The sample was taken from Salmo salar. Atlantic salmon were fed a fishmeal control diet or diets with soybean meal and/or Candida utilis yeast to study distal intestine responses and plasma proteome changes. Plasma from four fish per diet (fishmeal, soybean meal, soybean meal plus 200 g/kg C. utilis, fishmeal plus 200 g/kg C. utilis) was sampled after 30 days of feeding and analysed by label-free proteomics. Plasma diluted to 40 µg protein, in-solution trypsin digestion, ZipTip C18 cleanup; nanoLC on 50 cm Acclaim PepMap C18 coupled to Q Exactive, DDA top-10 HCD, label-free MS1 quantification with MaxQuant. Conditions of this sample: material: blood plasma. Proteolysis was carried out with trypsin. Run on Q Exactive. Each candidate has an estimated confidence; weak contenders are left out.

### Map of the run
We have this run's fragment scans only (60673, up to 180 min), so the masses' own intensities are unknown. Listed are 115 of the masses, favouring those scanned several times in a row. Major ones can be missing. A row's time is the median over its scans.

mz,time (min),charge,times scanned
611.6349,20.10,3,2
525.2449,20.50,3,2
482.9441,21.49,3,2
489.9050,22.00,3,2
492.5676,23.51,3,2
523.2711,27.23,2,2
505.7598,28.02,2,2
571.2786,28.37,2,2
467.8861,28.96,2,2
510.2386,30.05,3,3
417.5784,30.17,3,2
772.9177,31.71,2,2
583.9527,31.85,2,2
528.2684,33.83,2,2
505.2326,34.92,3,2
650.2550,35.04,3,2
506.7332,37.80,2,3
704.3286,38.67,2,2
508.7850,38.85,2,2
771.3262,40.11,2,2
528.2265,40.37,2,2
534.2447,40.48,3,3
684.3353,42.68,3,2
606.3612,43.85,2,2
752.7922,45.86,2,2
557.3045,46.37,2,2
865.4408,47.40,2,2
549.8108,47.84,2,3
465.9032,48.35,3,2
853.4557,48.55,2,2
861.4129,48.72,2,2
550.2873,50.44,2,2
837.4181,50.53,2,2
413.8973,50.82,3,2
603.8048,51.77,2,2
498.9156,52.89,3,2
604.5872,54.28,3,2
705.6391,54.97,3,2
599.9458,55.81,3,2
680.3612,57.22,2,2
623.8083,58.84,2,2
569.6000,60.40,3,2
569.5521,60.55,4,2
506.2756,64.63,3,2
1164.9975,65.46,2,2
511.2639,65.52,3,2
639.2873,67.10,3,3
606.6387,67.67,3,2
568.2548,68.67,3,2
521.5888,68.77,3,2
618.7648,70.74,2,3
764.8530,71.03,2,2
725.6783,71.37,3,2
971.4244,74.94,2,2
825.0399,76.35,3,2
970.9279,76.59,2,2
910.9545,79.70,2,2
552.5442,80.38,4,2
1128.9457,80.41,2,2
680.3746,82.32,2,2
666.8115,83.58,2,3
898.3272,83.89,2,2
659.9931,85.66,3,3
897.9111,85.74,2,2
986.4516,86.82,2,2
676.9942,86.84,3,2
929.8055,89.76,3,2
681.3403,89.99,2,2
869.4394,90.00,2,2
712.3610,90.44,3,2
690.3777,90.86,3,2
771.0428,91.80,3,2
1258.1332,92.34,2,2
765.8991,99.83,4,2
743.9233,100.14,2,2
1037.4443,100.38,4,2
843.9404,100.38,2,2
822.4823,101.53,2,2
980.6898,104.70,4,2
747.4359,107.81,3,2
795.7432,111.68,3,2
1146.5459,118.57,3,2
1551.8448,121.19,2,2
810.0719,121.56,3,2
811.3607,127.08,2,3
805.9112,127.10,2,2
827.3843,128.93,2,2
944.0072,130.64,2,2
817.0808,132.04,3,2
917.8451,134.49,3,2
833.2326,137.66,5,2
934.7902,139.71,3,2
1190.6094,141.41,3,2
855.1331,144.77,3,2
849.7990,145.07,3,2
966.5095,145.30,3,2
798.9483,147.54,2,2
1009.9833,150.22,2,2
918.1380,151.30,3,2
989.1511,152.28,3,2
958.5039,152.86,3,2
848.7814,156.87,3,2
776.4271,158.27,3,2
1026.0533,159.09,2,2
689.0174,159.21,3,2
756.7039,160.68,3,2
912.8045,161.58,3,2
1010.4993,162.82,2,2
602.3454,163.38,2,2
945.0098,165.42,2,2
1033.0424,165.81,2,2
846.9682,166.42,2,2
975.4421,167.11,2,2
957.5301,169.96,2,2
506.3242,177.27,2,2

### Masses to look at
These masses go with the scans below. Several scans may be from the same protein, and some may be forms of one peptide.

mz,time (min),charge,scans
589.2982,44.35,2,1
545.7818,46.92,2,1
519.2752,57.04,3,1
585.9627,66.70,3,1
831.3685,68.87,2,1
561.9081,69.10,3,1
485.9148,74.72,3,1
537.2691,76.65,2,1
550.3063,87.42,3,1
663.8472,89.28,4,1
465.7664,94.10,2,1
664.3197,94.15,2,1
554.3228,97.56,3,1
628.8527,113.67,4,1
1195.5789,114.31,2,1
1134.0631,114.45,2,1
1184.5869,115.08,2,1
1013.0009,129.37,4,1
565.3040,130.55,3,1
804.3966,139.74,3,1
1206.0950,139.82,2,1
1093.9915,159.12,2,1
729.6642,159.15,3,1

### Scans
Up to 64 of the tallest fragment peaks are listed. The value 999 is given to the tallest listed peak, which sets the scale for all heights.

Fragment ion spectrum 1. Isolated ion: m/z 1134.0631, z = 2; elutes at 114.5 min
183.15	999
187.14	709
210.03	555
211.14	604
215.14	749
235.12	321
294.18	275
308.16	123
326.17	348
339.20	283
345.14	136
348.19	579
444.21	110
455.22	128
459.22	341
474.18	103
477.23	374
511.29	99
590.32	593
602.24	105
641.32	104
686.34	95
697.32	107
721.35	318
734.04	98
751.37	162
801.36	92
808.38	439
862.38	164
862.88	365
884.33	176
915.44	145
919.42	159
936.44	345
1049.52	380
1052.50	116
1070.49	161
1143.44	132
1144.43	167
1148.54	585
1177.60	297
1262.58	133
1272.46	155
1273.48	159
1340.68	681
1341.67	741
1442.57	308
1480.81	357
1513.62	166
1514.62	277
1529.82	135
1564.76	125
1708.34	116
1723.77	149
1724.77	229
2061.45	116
Leading candidate: IVSQEEQIYQLQSMLESNK
ID confidence: 0.99
Also possible: none in contention
From: Fibrinogen gamma chain (fgg, A0A1S3RF10)
Interpreted peaks:
m/z 590.32: y5
m/z 348.19: y3
m/z 808.38: y7
m/z 1049.52: y9
m/z 477.23: y4
m/z 936.44: y8
m/z 459.22: y4-18
m/z 721.35: y6
m/z 1177.60: y10
m/z 919.42: y8-17
m/z 345.14: internal SQE
m/z 1564.76: y13-17
m/z 444.21: internal VSQE
m/z 686.34: b6

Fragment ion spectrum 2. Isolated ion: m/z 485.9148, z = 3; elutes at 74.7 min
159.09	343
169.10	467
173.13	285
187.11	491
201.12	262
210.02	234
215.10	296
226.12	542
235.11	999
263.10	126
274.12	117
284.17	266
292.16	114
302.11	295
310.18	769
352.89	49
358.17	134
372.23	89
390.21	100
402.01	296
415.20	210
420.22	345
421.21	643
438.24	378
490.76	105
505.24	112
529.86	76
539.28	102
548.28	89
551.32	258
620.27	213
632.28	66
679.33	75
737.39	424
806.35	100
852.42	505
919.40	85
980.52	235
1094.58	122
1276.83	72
Leading candidate: VDFNKDWIQYK
ID confidence: 0.99
Also possible: none in contention
From: Fibrinogen gamma chain (fgg, A0A1S3RF10)
Interpreted peaks:
m/z 235.11: internal DF-28
m/z 310.18: y2
m/z 421.21: y3-17
m/z 852.42: y6
m/z 187.11: a2
m/z 737.39: y5
m/z 438.24: y3
m/z 420.22: y3-18
m/z 159.09: imm W
m/z 215.10: b2
m/z 302.11: internal DW
m/z 551.32: y4
m/z 980.52: y7
m/z 415.20: internal DWI
m/z 358.17: internal NKD
m/z 263.10: internal DF
m/z 1094.58: y8
m/z 274.12: internal DW-28
m/z 292.16: y2-18
m/z 505.24: internal DFNK
m/z 490.76: y7(2+)
m/z 539.28: y8-17(2+)
m/z 390.21: internal FNK

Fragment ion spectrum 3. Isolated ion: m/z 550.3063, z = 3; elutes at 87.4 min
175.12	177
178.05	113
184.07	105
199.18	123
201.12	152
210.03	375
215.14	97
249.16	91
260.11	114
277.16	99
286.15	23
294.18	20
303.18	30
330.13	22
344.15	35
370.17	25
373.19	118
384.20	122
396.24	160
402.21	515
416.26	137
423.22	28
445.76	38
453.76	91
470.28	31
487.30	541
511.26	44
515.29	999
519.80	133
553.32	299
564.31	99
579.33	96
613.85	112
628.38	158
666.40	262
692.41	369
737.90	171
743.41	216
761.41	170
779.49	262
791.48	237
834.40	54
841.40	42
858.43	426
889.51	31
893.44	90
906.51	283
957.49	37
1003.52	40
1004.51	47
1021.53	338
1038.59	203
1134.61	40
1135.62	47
Leading candidate: RSASILDDVLRFEK
ID confidence: 0.99
Also possible: none in contention
From: Fibrinogen gamma chain (fgg, A0A1S3RF10)
Interpreted peaks:
m/z 515.29: b5
m/z 487.30: a5
m/z 402.21: b4
m/z 858.43: b8
m/z 692.41: y5
m/z 1021.53: y8
m/z 906.51: y7
m/z 791.48: y6
m/z 743.41: b7
m/z 737.90: y13-18(2+)
m/z 396.24: y6(2+)
m/z 628.38: b6
m/z 201.12: internal SI
m/z 384.20: b4-18
m/z 613.85: b11(2+)
m/z 579.33: y4
m/z 453.76: y7(2+)
m/z 1135.62: y9 isotope
m/z 1004.51: y8-17
m/z 511.26: y8(2+)
m/z 841.40: b8-17
m/z 1003.52: y8-18
m/z 1134.61: y9
m/z 957.49: b9
m/z 344.15: internal LDD
m/z 423.22: y3
m/z 330.13: internal DDV

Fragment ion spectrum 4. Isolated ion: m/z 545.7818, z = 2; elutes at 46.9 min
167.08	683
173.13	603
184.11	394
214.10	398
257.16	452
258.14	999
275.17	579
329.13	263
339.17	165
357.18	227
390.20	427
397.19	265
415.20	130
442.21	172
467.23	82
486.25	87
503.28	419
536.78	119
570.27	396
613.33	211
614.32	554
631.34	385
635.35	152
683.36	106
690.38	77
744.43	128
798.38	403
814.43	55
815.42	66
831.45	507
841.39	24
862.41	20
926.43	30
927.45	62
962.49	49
Leading candidate: QMSIQLDQK
ID confidence: 0.99
Also possible: none in contention
From: Fibrinogen gamma chain (fgg, A0A1S3RF10)
Interpreted peaks:
m/z 258.14: y2-17
m/z 275.17: y2
m/z 614.32: y5-17
m/z 831.45: y7
m/z 257.16: y2-18
m/z 390.20: y3
m/z 503.28: y4
m/z 798.38: b7-18
m/z 570.27: b5-18
m/z 631.34: y5
m/z 329.13: b3-18
m/z 357.18: internal QLD
m/z 613.33: y5-18
m/z 442.21: b4-18
m/z 744.43: y6
m/z 536.78: parent-18(2+)
m/z 683.36: b6-18
m/z 486.25: y4-17
m/z 814.43: y7-17
m/z 962.49: y8
m/z 926.43: b8-18

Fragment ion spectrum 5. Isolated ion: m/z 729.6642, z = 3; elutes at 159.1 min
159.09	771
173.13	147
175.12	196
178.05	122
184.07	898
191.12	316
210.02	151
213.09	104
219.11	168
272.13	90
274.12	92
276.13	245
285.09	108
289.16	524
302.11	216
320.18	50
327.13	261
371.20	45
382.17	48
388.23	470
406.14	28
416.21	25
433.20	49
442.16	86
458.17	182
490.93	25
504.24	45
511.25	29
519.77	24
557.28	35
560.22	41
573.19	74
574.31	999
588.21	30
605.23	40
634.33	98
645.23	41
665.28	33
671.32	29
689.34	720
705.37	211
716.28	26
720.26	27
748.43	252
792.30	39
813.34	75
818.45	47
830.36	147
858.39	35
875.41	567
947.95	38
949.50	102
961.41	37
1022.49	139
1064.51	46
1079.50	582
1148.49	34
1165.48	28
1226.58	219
Leading candidate: AFGIDPDNMFGFWDWVGGR
ID confidence: 0.99
Also possible: none in contention
From: Glucose-6-phosphate isomerase (LOC106587569, A0A1S3PV75)
Interpreted peaks:
m/z 574.31: y5
m/z 159.09: imm W
m/z 689.34: y6
m/z 1079.50: y9
m/z 875.41: y7
m/z 289.16: y3
m/z 388.23: y4
m/z 191.12: a2
m/z 327.13: internal PDN
m/z 276.13: b3
m/z 1226.58: y10
m/z 302.11: internal WD
m/z 175.12: y1
m/z 458.17: internal PDNM
m/z 219.11: b2
m/z 830.36: b8
m/z 1022.49: y8
m/z 213.09: internal DP
m/z 274.12: internal WD-28
m/z 272.13: y3-17
m/z 442.16: internal DPDN
m/z 813.34: b8-17
m/z 504.24: b5
m/z 961.41: b9
m/z 557.28: y5-17
m/z 858.39: y7-17
m/z 671.32: y6-18

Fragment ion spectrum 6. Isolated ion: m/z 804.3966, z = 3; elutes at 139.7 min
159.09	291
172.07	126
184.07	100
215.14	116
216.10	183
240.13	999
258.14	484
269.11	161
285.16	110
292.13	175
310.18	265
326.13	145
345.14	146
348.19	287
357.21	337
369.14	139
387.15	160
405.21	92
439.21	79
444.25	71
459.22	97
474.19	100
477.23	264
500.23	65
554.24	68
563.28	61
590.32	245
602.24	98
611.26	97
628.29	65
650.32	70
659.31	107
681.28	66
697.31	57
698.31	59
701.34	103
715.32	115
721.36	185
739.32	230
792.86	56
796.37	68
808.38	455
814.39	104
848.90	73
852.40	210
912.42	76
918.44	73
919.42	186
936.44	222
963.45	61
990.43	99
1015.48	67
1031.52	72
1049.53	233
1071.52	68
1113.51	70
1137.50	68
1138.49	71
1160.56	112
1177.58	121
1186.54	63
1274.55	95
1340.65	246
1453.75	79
Against scan 1, the neutral mass is about 144.06 Da heavier. Shared peaks include scan 1's y3, y4, y5, y6, y7, y8, y9 and y10.
Leading candidate: (+43.01)-TIVSQEEQIYQLQSMLESNK
ID confidence: 0.90
Also possible: none in contention
From: Fibrinogen gamma chain (fgg, A0A1S3RF10)
Interpreted peaks:
m/z 240.13: b2-18
m/z 258.14: b2
m/z 808.38: y7
m/z 357.21: b3
m/z 348.19: y3
m/z 477.23: y4
m/z 1340.65: y11
m/z 590.32: y5
m/z 1049.53: y9
m/z 936.44: y8
m/z 919.42: y8-17
m/z 721.36: y6
m/z 216.10: internal SQ
m/z 292.13: internal YQ
m/z 387.15: internal QEE
m/z 345.14: internal SQE
m/z 369.14: internal QEE-18
m/z 1177.58: y10
m/z 1160.56: y10-17
m/z 474.19: internal SQEE
m/z 459.22: y4-18
m/z 405.21: internal QIY
m/z 918.44: y8-18
m/z 1031.52: y9-18
m/z 444.25: b4
m/z 1071.52: b9

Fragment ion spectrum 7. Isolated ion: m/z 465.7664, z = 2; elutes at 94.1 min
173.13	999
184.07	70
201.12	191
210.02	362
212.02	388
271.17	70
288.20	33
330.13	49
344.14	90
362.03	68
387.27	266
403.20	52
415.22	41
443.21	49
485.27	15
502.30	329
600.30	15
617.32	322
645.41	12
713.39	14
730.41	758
Leading candidate: SILDDVLR
ID confidence: 0.99
Also possible: none in contention
From: Fibrinogen gamma chain (fgg, A0A1S3RF10)
Interpreted peaks:
m/z 173.13: a2
m/z 730.41: y6
m/z 502.30: y4
m/z 617.32: y5
m/z 387.27: y3
m/z 201.12: b2
m/z 344.14: internal LDD
m/z 271.17: y2-17
m/z 443.21: internal LDDV
m/z 330.13: internal DDV
m/z 288.20: y2
m/z 485.27: y4-17
m/z 600.30: y5-17
m/z 713.39: y6-17

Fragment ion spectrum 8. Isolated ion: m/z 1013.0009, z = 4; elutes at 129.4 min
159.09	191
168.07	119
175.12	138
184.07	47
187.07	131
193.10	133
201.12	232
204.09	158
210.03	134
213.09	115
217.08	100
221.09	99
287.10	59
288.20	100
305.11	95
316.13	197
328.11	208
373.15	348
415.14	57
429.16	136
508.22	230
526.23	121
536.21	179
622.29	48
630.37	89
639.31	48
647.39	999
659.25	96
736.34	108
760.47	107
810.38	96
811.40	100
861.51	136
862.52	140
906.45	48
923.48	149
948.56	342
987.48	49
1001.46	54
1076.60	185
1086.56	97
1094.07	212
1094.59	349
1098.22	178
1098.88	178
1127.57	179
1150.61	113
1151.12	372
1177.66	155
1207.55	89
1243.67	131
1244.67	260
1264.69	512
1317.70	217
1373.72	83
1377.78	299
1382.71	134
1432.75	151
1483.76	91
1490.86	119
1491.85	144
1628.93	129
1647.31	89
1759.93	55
Leading candidate: EGFGYLSPDDTTEFWLGNEKM(+15.99)HLLSTQSSIPYVLR with an M+2 precursor
ID confidence: 0.75
Also possible: EGFGYLSPDDTTEFW(+15.99)LGNEKMHLLSTQSSIPYVLR with an M+2 precursor [0.10]; EGFGYLSPDDTTEFWLGNEKMH(+15.99)LLSTQSSIPYVLR with an M+2 precursor [0.05]
The fragments leave the site open.
From: a variant or close relative of Fibrinogen gamma chain (fgg, A0A1S3RF10)
Interpreted peaks for the leading candidate:
m/z 647.39: y5
m/z 373.15: b4-18
m/z 1244.67: y21(2+)
m/z 328.11: internal PDD
m/z 316.13: b3-18
m/z 159.09: imm W
m/z 536.21: b5-18
m/z 175.12: y1
m/z 429.16: internal PDDT
m/z 1382.71: y23(2+)
m/z 187.07: b2
m/z 736.34: b7-18
m/z 760.47: y6
m/z 288.20: y2
m/z 1086.56: y19-17(2+)
m/z 659.25: internal PDDTTE
m/z 1483.76: y25(2+)
m/z 630.37: y5-17
m/z 1647.31: y28(2+)
m/z 415.14: internal SPDD

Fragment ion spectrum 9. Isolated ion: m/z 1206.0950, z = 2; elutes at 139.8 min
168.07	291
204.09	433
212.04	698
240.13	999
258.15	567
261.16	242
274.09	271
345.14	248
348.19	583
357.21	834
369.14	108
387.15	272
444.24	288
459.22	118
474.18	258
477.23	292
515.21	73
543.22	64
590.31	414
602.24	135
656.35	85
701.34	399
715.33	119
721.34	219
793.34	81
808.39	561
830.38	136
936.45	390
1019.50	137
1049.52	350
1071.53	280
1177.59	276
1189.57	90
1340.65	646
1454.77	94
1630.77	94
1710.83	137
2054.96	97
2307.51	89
The same neutral mass as scan 6, in a different charge state and at about the same time. The peaks in common include that scan's y4, y5, y6, y7, y8, y9, y10 and y11.
Leading candidate: (+43.01)-TIVSQEEQIYQLQSMLESNK
ID confidence: 0.90
Also possible: none in contention
From: Fibrinogen gamma chain (fgg, A0A1S3RF10)
Interpreted peaks:
m/z 240.13: b2-18
m/z 357.21: b3
m/z 1340.65: y11
m/z 348.19: y3
m/z 258.15: b2
m/z 808.39: y7
m/z 590.31: y5
m/z 701.34: b6
m/z 936.45: y8
m/z 1049.52: y9
m/z 477.23: y4
m/z 444.24: b4
m/z 1071.53: b9
m/z 1177.59: y10
m/z 387.15: internal QEE
m/z 474.18: internal SQEE
m/z 345.14: internal SQE
m/z 261.16: y2
m/z 721.34: y6
m/z 1710.83: y14
m/z 830.38: b7
m/z 459.22: y4-18
m/z 369.14: internal QEE-18
m/z 2054.96: y17
m/z 515.21: internal QEEQ

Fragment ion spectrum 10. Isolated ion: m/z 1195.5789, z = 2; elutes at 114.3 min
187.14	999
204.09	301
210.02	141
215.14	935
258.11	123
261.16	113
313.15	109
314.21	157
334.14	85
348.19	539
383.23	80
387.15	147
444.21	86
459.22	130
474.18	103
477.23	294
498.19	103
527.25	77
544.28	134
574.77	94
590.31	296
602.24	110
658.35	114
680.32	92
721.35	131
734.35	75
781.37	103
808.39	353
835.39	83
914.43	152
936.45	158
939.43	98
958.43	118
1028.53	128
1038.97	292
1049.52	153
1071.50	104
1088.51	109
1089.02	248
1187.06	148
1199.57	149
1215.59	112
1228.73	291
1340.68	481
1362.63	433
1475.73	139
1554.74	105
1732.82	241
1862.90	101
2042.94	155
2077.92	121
Leading candidate: unidentified

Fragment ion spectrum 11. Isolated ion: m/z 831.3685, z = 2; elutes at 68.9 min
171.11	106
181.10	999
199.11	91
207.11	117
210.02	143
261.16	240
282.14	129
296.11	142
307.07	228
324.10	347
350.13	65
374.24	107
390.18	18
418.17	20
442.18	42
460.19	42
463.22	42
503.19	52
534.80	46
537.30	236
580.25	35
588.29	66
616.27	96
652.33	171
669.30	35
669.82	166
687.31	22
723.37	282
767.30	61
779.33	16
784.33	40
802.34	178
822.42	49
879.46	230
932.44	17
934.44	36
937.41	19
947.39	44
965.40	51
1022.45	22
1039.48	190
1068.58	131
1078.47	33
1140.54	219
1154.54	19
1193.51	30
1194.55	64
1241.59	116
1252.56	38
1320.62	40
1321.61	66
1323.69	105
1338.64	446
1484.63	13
Leading candidate: YC(+57.02)PTTC(+57.02)GVADYLNK
ID confidence: 0.99
Also possible: none in contention
From: Fibrinogen gamma chain (fgg, A0A1S3RF10)
Interpreted peaks:
m/z 181.10: internal PT-18
m/z 1338.64: y12
m/z 324.10: b2
m/z 723.37: y6
m/z 261.16: y2
m/z 537.30: y4
m/z 879.46: y8
m/z 1140.54: y10
m/z 1039.48: y9
m/z 652.33: y5
m/z 669.82: y12(2+)
m/z 296.11: a2
m/z 1241.59: y11
m/z 374.24: y3
m/z 171.11: internal VA
m/z 616.27: internal PTTC(+57.02)GV
m/z 199.11: internal PT
m/z 1321.61: y12-17
m/z 350.13: internal ADY
m/z 460.19: internal C(+57.02)PTT
m/z 463.22: internal ADYL
m/z 1320.62: y12-18
m/z 1022.45: y9-17
m/z 418.17: internal TC(+57.02)GV

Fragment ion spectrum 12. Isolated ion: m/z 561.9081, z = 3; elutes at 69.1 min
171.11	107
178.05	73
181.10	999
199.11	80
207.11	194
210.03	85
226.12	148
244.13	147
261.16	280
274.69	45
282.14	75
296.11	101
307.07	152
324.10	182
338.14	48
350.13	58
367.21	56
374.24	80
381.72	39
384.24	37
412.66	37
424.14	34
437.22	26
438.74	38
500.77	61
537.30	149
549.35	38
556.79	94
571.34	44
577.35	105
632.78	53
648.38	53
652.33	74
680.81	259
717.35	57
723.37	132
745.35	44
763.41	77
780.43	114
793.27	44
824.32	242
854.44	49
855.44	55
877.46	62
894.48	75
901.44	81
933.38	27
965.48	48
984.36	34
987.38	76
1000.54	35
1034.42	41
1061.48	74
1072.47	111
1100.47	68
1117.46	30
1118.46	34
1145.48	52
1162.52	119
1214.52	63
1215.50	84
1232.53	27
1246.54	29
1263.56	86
Relative to scan 11, the neutral mass is about 21.98 Da heavier. Recurring here: scan 11's b2, y2, y3 and y4. Moved by the same mass: scan 11's y6 to 745.35, y8 to 901.44, y9 to 1061.48, y10 to 1162.52, y11 to 1263.56.
Leading candidate: YC(+57.02)PTTC(+57.02)GVADYLNK plus a sodium ion in place of a proton (+21.982 Da), site not determined
ID confidence: 0.90
Also possible: none in contention
From: Fibrinogen gamma chain (fgg, A0A1S3RF10)
Interpreted peaks:
m/z 261.16: y2
m/z 680.81: y12(2+)
m/z 324.10: b2
m/z 537.30: y4
m/z 244.13: y2-17
m/z 1162.52: y10
m/z 296.11: a2
m/z 1263.56: y11
m/z 901.44: y8
m/z 374.24: y3
m/z 1061.48: y9
m/z 1145.48: y10-17
m/z 745.35: y6
m/z 1246.54: y11-17

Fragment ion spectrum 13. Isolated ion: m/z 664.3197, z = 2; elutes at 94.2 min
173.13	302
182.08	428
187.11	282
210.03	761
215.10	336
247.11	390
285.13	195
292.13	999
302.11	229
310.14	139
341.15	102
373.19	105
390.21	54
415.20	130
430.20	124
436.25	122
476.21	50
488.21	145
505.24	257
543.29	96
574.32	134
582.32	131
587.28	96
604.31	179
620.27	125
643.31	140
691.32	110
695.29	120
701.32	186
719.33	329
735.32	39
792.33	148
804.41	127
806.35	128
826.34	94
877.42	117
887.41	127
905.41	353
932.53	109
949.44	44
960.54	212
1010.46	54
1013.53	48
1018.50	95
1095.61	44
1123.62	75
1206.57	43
Against scan 2, the neutral mass is about 128.10 Da lighter. Shared peaks include scan 2's b2. Shifted by that mass: scan 2's y2 to 182.08 (y1 here), y3 to 310.14 (y2 here).
Leading candidate: VDFNKDWIQY
ID confidence: 0.99
Also possible: none in contention
From: Fibrinogen gamma chain (fgg, A0A1S3RF10)
Interpreted peaks:
m/z 292.13: y2-18
m/z 182.08: y1
m/z 905.41: b7
m/z 215.10: b2
m/z 719.33: b6
m/z 187.11: a2
m/z 505.24: internal DFNK
m/z 701.32: b6-18
m/z 604.31: b5
m/z 310.14: y2
m/z 415.20: internal DWI
m/z 877.42: a7
m/z 543.29: internal KDWI
m/z 587.28: b5-17
m/z 1018.50: b8
m/z 390.21: internal FNK
m/z 476.21: b4
m/z 949.44: y7-17

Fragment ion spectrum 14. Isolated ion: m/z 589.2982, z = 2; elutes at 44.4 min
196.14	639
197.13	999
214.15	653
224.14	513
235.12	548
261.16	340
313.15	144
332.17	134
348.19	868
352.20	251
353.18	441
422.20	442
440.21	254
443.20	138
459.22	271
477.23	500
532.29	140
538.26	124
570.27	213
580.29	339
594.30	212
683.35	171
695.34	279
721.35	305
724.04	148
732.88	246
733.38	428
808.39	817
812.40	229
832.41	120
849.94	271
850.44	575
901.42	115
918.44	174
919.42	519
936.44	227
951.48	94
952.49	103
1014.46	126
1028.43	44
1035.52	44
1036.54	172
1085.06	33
Compared with scan 1, the neutral mass is about 1089.53 Da lighter. Shared peaks include that scan's y3, y4, y6, y7 and y8.
Leading candidate: QLQSMLESNK
ID confidence: 0.99
Also possible: none in contention
From: Fibrinogen gamma chain (fgg, A0A1S3RF10)
Interpreted peaks:
m/z 348.19: y3
m/z 808.39: y7
m/z 214.15: a2
m/z 919.42: y8-17
m/z 224.14: b2-18
m/z 477.23: y4
m/z 353.18: b3-17
m/z 261.16: y2
m/z 580.29: parent-18(2+)
m/z 721.35: y6
m/z 459.22: y4-18
m/z 440.21: b4-17
m/z 352.20: b3-18
m/z 812.40: b7-18
m/z 936.44: y8
m/z 570.27: b5-18
m/z 918.44: y8-18
m/z 683.35: b6-18
m/z 332.17: internal SML
m/z 1014.46: b9-17

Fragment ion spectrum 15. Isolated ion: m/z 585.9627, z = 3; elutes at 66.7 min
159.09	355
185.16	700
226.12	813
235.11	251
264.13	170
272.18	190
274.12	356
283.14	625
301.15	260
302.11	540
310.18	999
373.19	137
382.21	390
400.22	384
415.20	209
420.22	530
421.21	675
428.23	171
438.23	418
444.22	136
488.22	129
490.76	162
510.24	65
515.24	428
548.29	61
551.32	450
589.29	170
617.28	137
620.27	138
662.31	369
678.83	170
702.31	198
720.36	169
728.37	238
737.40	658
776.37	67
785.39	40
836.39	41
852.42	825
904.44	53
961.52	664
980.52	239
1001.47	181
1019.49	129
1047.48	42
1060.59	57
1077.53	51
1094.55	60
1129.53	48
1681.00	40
Relative to scan 2, the neutral mass is about 300.14 Da heavier. Shared peaks include scan 2's y2, y3, y4, y5, y6, y7 and y7(2+). Shifted by that mass: scan 2's b2 to 515.24 (b5 here).
Leading candidate: DGKVDFNKDWIQYK
ID confidence: 0.99
Also possible: none in contention
From: Fibrinogen gamma chain (fgg, A0A1S3RF10)
Interpreted peaks:
m/z 310.18: y2
m/z 852.42: y6
m/z 421.21: y3-17
m/z 737.40: y5
m/z 283.14: b3-18
m/z 302.11: internal DW
m/z 420.22: y3-18
m/z 551.32: y4
m/z 515.24: b5
m/z 438.23: y3
m/z 382.21: b4-18
m/z 400.22: b4
m/z 662.31: b6
m/z 274.12: internal DW-28
m/z 159.09: imm W
m/z 301.15: b3
m/z 980.52: y7
m/z 728.37: y11(2+)
m/z 415.20: internal DWI
m/z 1001.47: b9-18
m/z 428.23: internal WIQ
m/z 678.83: y10(2+)
m/z 490.76: y7(2+)
m/z 444.22: b8-17(2+)
m/z 1019.49: b9
m/z 776.37: b7
m/z 510.24: b9(2+)
m/z 1094.55: y8
m/z 904.44: b8
m/z 1077.53: y8-17

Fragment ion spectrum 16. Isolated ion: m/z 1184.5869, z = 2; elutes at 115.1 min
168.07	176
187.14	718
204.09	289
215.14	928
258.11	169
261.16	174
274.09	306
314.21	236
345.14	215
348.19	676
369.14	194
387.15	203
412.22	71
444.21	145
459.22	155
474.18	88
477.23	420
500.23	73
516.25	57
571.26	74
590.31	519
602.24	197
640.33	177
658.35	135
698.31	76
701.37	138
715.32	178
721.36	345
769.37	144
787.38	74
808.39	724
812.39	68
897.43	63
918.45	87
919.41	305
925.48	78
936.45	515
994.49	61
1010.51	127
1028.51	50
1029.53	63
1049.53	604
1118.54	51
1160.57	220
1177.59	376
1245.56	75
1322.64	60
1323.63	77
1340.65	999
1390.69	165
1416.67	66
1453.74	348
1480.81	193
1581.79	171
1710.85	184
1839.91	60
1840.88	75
Against scan 6, this peptide measures about 43.01 Da lighter. Shared peaks include scan 6's y4, y5, y6, y7, y8, y9, y10 and y11. Moved by the same mass: scan 6's b2 to 215.14, b3 to 314.21.
Leading candidate: TIVSQEEQIYQLQSMLESNK
ID confidence: 0.99
Also possible: none in contention
From: Fibrinogen gamma chain (fgg, A0A1S3RF10)
Interpreted peaks:
m/z 1340.65: y11
m/z 215.14: b2
m/z 808.39: y7
m/z 187.14: a2
m/z 348.19: y3
m/z 1049.53: y9
m/z 590.31: y5
m/z 936.45: y8
m/z 477.23: y4
m/z 1177.59: y10
m/z 1453.74: y12
m/z 721.36: y6
m/z 919.41: y8-17
m/z 314.21: b3
m/z 1160.57: y10-17
m/z 345.14: internal SQE
m/z 387.15: internal QEE
m/z 369.14: internal QEE-18
m/z 1710.85: y14
m/z 640.33: b6-18
m/z 261.16: y2
m/z 1581.79: y13
m/z 258.11: internal QE
m/z 459.22: y4-18
m/z 444.21: internal VSQE
m/z 769.37: b7-18
m/z 1010.51: b9-18
m/z 474.18: internal SQEE
m/z 1323.63: y11-17
m/z 787.38: b7
m/z 500.23: internal EEQI
m/z 897.43: b8-18
m/z 1322.64: y11-18

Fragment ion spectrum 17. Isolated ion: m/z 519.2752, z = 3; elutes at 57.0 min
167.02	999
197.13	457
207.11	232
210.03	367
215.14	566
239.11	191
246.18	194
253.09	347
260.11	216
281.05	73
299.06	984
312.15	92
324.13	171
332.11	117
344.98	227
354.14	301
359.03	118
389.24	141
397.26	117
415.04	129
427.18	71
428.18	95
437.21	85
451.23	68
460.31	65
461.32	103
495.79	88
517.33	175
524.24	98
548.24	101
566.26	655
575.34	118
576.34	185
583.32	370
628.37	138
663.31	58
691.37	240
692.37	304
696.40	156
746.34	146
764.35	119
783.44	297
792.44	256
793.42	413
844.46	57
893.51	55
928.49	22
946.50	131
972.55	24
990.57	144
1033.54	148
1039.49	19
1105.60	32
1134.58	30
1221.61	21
Leading candidate: (+42.01)-GLTHDPTFQKLEK
ID confidence: 0.99
Also possible: none in contention
From: Glucose-6-phosphate isomerase (LOC106587569, A0A1S3PV75)
Interpreted peaks:
m/z 566.26: b5
m/z 517.33: y4
m/z 746.34: b7-18
m/z 990.57: y8
m/z 389.24: y3
m/z 628.37: y5-17
m/z 764.35: b7
m/z 548.24: b5-18
m/z 495.79: y8(2+)
m/z 451.23: b4
m/z 663.31: b6
m/z 893.51: y7
m/z 1105.60: y9
m/z 972.55: y8-18
m/z 1039.49: b9

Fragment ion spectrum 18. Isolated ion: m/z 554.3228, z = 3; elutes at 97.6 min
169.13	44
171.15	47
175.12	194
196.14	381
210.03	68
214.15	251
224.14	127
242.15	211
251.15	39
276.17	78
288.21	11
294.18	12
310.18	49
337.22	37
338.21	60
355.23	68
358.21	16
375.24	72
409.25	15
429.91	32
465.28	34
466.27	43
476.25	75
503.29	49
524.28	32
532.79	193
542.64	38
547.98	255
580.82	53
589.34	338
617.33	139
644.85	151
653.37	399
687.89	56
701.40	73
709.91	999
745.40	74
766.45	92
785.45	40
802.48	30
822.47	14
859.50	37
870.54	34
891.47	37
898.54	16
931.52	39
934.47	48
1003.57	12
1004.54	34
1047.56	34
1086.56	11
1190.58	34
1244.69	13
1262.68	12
Leading candidate: TTAHLAVKALPVYFK with an M+2 precursor
ID confidence: 0.60
Also possible: GLPPTAPPALSRAGSLR [0.15]; other [0.25]
More than one peptide fits the precursor and some of the fragments.
From: Obscurin isoform X1 (obscnb, A0ABM3EI05), if the peptide is right
Interpreted peaks for the leading candidate:
m/z 653.37: y5
m/z 547.98: parent-17(3+)
m/z 766.45: y6
m/z 524.28: b5
m/z 294.18: y2

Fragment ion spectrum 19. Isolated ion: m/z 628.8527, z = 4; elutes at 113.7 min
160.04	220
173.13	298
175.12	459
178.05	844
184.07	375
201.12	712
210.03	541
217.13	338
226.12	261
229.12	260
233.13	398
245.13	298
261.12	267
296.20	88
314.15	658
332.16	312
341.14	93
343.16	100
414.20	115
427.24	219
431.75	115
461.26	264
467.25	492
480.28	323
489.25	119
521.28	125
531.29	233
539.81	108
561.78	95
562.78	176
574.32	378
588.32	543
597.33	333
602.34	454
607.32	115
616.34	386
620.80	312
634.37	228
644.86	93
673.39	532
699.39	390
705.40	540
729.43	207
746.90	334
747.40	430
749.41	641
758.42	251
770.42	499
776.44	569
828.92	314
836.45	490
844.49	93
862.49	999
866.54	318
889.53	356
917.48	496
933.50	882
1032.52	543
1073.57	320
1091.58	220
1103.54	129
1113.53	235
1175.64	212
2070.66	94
Leading candidate: not identified

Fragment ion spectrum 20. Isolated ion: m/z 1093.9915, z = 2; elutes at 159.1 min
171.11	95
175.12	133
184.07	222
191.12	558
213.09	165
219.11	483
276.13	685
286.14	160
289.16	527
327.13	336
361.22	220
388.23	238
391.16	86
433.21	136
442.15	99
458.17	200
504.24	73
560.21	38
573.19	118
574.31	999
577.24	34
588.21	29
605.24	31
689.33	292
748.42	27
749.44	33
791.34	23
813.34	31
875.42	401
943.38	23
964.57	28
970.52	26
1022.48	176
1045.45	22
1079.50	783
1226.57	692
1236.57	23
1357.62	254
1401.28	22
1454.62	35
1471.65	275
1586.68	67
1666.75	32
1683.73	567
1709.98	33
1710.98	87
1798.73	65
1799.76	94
Same neutral mass as scan 5, in a different charge state and at about the same time. The peaks in common include scan 5's y3, y4, y5, y6, y7, y8, y9 and y10.
Leading candidate: AFGIDPDNMFGFWDWVGGR
ID confidence: 0.99
Also possible: none in contention
From: Glucose-6-phosphate isomerase (LOC106587569, A0A1S3PV75)
Interpreted peaks:
m/z 574.31: y5
m/z 1079.50: y9
m/z 1226.57: y10
m/z 276.13: b3
m/z 1683.73: y14
m/z 191.12: a2
m/z 289.16: y3
m/z 219.11: b2
m/z 875.42: y7
m/z 327.13: internal PDN
m/z 689.33: y6
m/z 1471.65: y12
m/z 1357.62: y11
m/z 388.23: y4
m/z 458.17: internal PDNM
m/z 1022.48: y8
m/z 213.09: internal DP
m/z 286.14: internal GID
m/z 433.21: internal FGID
m/z 175.12: y1
m/z 442.15: internal DPDN
m/z 171.11: internal GI
m/z 1799.76: b15
m/z 504.24: b5
m/z 1586.68: y13
m/z 1454.62: y12-17
m/z 605.24: internal PDNMF
m/z 813.34: b8-17

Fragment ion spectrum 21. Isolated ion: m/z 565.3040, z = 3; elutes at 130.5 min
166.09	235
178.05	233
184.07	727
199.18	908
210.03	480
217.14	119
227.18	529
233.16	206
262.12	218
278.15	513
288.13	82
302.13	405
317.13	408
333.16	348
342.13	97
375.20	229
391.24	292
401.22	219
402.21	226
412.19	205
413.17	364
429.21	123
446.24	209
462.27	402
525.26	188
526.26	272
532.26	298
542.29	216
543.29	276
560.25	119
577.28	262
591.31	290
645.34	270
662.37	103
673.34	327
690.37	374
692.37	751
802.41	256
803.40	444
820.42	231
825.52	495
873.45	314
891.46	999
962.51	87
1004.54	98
Leading candidate: ILMANFLAQTEALMK
ID confidence: 0.99
Also possible: none in contention
From: Glucose-6-phosphate isomerase (LOC106587569, A0A1S3PV75)
Interpreted peaks:
m/z 891.46: y8
m/z 199.18: a2
m/z 692.37: y6
m/z 227.18: b2
m/z 278.15: y2
m/z 803.40: y7-17
m/z 317.13: internal MAN
m/z 302.13: internal TEA
m/z 462.27: y4
m/z 690.37: b6
m/z 333.16: internal ANF
m/z 673.34: b6-17
m/z 873.45: y8-18
m/z 391.24: y3
m/z 591.31: y5
m/z 543.29: b5
m/z 526.26: b5-17
m/z 802.41: y7-18
m/z 820.42: y7
m/z 375.20: internal NFL
m/z 262.12: internal NF
m/z 662.37: a6
m/z 1004.54: y9

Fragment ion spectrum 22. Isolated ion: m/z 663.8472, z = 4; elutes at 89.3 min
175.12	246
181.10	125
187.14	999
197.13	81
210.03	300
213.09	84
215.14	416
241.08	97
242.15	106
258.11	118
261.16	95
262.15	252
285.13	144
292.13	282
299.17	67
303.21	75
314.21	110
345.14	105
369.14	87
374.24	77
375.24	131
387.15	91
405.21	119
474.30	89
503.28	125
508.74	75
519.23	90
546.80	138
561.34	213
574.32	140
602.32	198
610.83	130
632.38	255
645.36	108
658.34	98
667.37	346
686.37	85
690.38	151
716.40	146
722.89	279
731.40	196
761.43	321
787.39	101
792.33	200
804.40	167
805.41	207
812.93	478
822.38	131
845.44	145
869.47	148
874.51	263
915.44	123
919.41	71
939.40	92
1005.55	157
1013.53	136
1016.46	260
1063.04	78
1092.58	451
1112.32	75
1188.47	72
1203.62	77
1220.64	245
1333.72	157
Relative to scan 16, this peptide measures about 284.20 Da heavier. The peaks in common include scan 16's b2, b3 and b7. Shifted by that mass: that scan's y3 to 632.38 (y5 here), y4 to 761.43 (y6 here), y5 to 874.51 (y7 here), y6 to 1005.55 (y8 here), y7 to 1092.58 (y9 here).
Leading candidate: TIVSQEEQIYQLQSMLESNKKR
ID confidence: 0.99
Also possible: none in contention
From: Fibrinogen gamma chain (fgg, A0A1S3RF10)
Interpreted peaks:
m/z 187.14: a2
m/z 812.93: y13(2+)
m/z 1092.58: y9
m/z 215.14: b2
m/z 667.37: y11(2+)
m/z 761.43: y6
m/z 292.13: internal YQ
m/z 722.89: y12-17(2+)
m/z 874.51: y7
m/z 632.38: y5
m/z 175.12: y1
m/z 1220.64: y10
m/z 602.32: y10-17(2+)
m/z 731.40: y12(2+)
m/z 1005.55: y8
m/z 1333.72: y11
m/z 869.47: y14(2+)
m/z 546.80: y9(2+)
m/z 610.83: y10(2+)
m/z 503.28: y8(2+)
m/z 915.44: b8
m/z 405.21: internal QIY
m/z 258.11: internal QE
m/z 314.21: b3
m/z 242.15: internal QI
m/z 345.14: internal SQE
m/z 787.39: b7
m/z 658.34: b6
m/z 387.15: internal QEE
m/z 369.14: internal QEE-18
m/z 197.13: b2-18
m/z 1203.62: y10-17
m/z 303.21: y2
Probably mixed in: HFYASEGFTVDFKNPAEAAAEINK, charge 4, m/z 664.82; its peaks: y2 261.16, b2 285.13, y3 374.24, b4 519.23, y5 574.32, y6 645.36, y7 716.40, b7 792.33, y8 845.44, b8 939.40, y10 1013.53

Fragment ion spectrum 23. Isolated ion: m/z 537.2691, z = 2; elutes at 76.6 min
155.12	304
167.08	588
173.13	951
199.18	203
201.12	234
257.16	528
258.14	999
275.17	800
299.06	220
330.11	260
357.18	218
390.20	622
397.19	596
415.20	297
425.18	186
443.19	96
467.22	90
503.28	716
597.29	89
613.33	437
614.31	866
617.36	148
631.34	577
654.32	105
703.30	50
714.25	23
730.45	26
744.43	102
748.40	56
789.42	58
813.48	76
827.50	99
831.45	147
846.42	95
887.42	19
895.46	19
Compared with scan 4, the neutral mass is about 17.03 Da lighter. Recurring here: that scan's y2, y3, y4, y5, y6 and y7.
Leading candidate: (-17.03)-QMSIQLDQK
ID confidence: 0.99
Also possible: none in contention
From: Fibrinogen gamma chain (fgg, A0A1S3RF10)
Interpreted peaks:
m/z 258.14: y2-17
m/z 173.13: internal SI-28
m/z 614.31: y5-17
m/z 275.17: y2
m/z 503.28: y4
m/z 390.20: y3
m/z 631.34: y5
m/z 257.16: y2-18
m/z 613.33: y5-18
m/z 415.20: a4
m/z 330.11: b3
m/z 201.12: internal SI
m/z 357.18: internal QLD
m/z 425.18: b4-18
m/z 831.45: y7
m/z 744.43: y6
m/z 443.19: b4

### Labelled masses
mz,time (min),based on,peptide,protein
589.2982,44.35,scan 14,QLQSMLESNK,fgg
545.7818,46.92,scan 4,QMSIQLDQK,fgg
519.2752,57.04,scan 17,(+42.01)-GLTHDPTFQKLEK,Glucose-6-phosphate isomerase (A0A1S3PV75)
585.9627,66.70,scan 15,DGKVDFNKDWIQYK,fgg
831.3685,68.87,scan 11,YC(+57.02)PTTC(+57.02)GVADYLNK,fgg
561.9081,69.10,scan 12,YC(+57.02)PTTC(+57.02)GVADYLNK with a sodium ion in place of a proton (+21.982 Da) (unlocalised),fgg
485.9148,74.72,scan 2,VDFNKDWIQYK,fgg
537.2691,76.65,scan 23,(-17.03)-QMSIQLDQK,fgg
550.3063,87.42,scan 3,RSASILDDVLRFEK,fgg
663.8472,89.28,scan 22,TIVSQEEQIYQLQSMLESNKKR,fgg
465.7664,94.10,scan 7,SILDDVLR,fgg
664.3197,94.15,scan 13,VDFNKDWIQY,fgg
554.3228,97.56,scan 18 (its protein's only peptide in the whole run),TTAHLAVKALPVYFK with an M+2 precursor (uncertain),"obscnb, if the peptide is right (rests on one peptide)"
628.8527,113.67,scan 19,not assigned,-
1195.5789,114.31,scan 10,not assigned,-
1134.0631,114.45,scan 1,IVSQEEQIYQLQSMLESNK,fgg
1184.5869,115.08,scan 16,TIVSQEEQIYQLQSMLESNK,fgg
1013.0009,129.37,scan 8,EGFGYLSPDDTTEFWLGNEKM(+15.99)HLLSTQSSIPYVLR with an M+2 precursor (site uncertain),a variant or close relative of fgg
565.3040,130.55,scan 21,ILMANFLAQTEALMK,Glucose-6-phosphate isomerase (A0A1S3PV75)
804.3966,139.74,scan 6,(+43.01)-TIVSQEEQIYQLQSMLESNK,fgg
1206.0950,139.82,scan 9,(+43.01)-TIVSQEEQIYQLQSMLESNK,fgg
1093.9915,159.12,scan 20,AFGIDPDNMFGFWDWVGGR,Glucose-6-phosphate isomerase (A0A1S3PV75)
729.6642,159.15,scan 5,AFGIDPDNMFGFWDWVGGR,Glucose-6-phosphate isomerase (A0A1S3PV75)

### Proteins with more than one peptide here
- Scans 1, 2, 3, 4, 6, 7, 8, 9, 11, 12, 13, 14, 15, 16, 22 and 23: 12 peptides of Fibrinogen gamma chain (fgg, A0A1S3RF10) or of its close relatives.
- Scans 5, 17, 20 and 21: 3 peptides of Glucose-6-phosphate isomerase (LOC106587569, A0A1S3PV75). These scans cover residues 2-14, 254-272 and 423-437 of its 553 residues.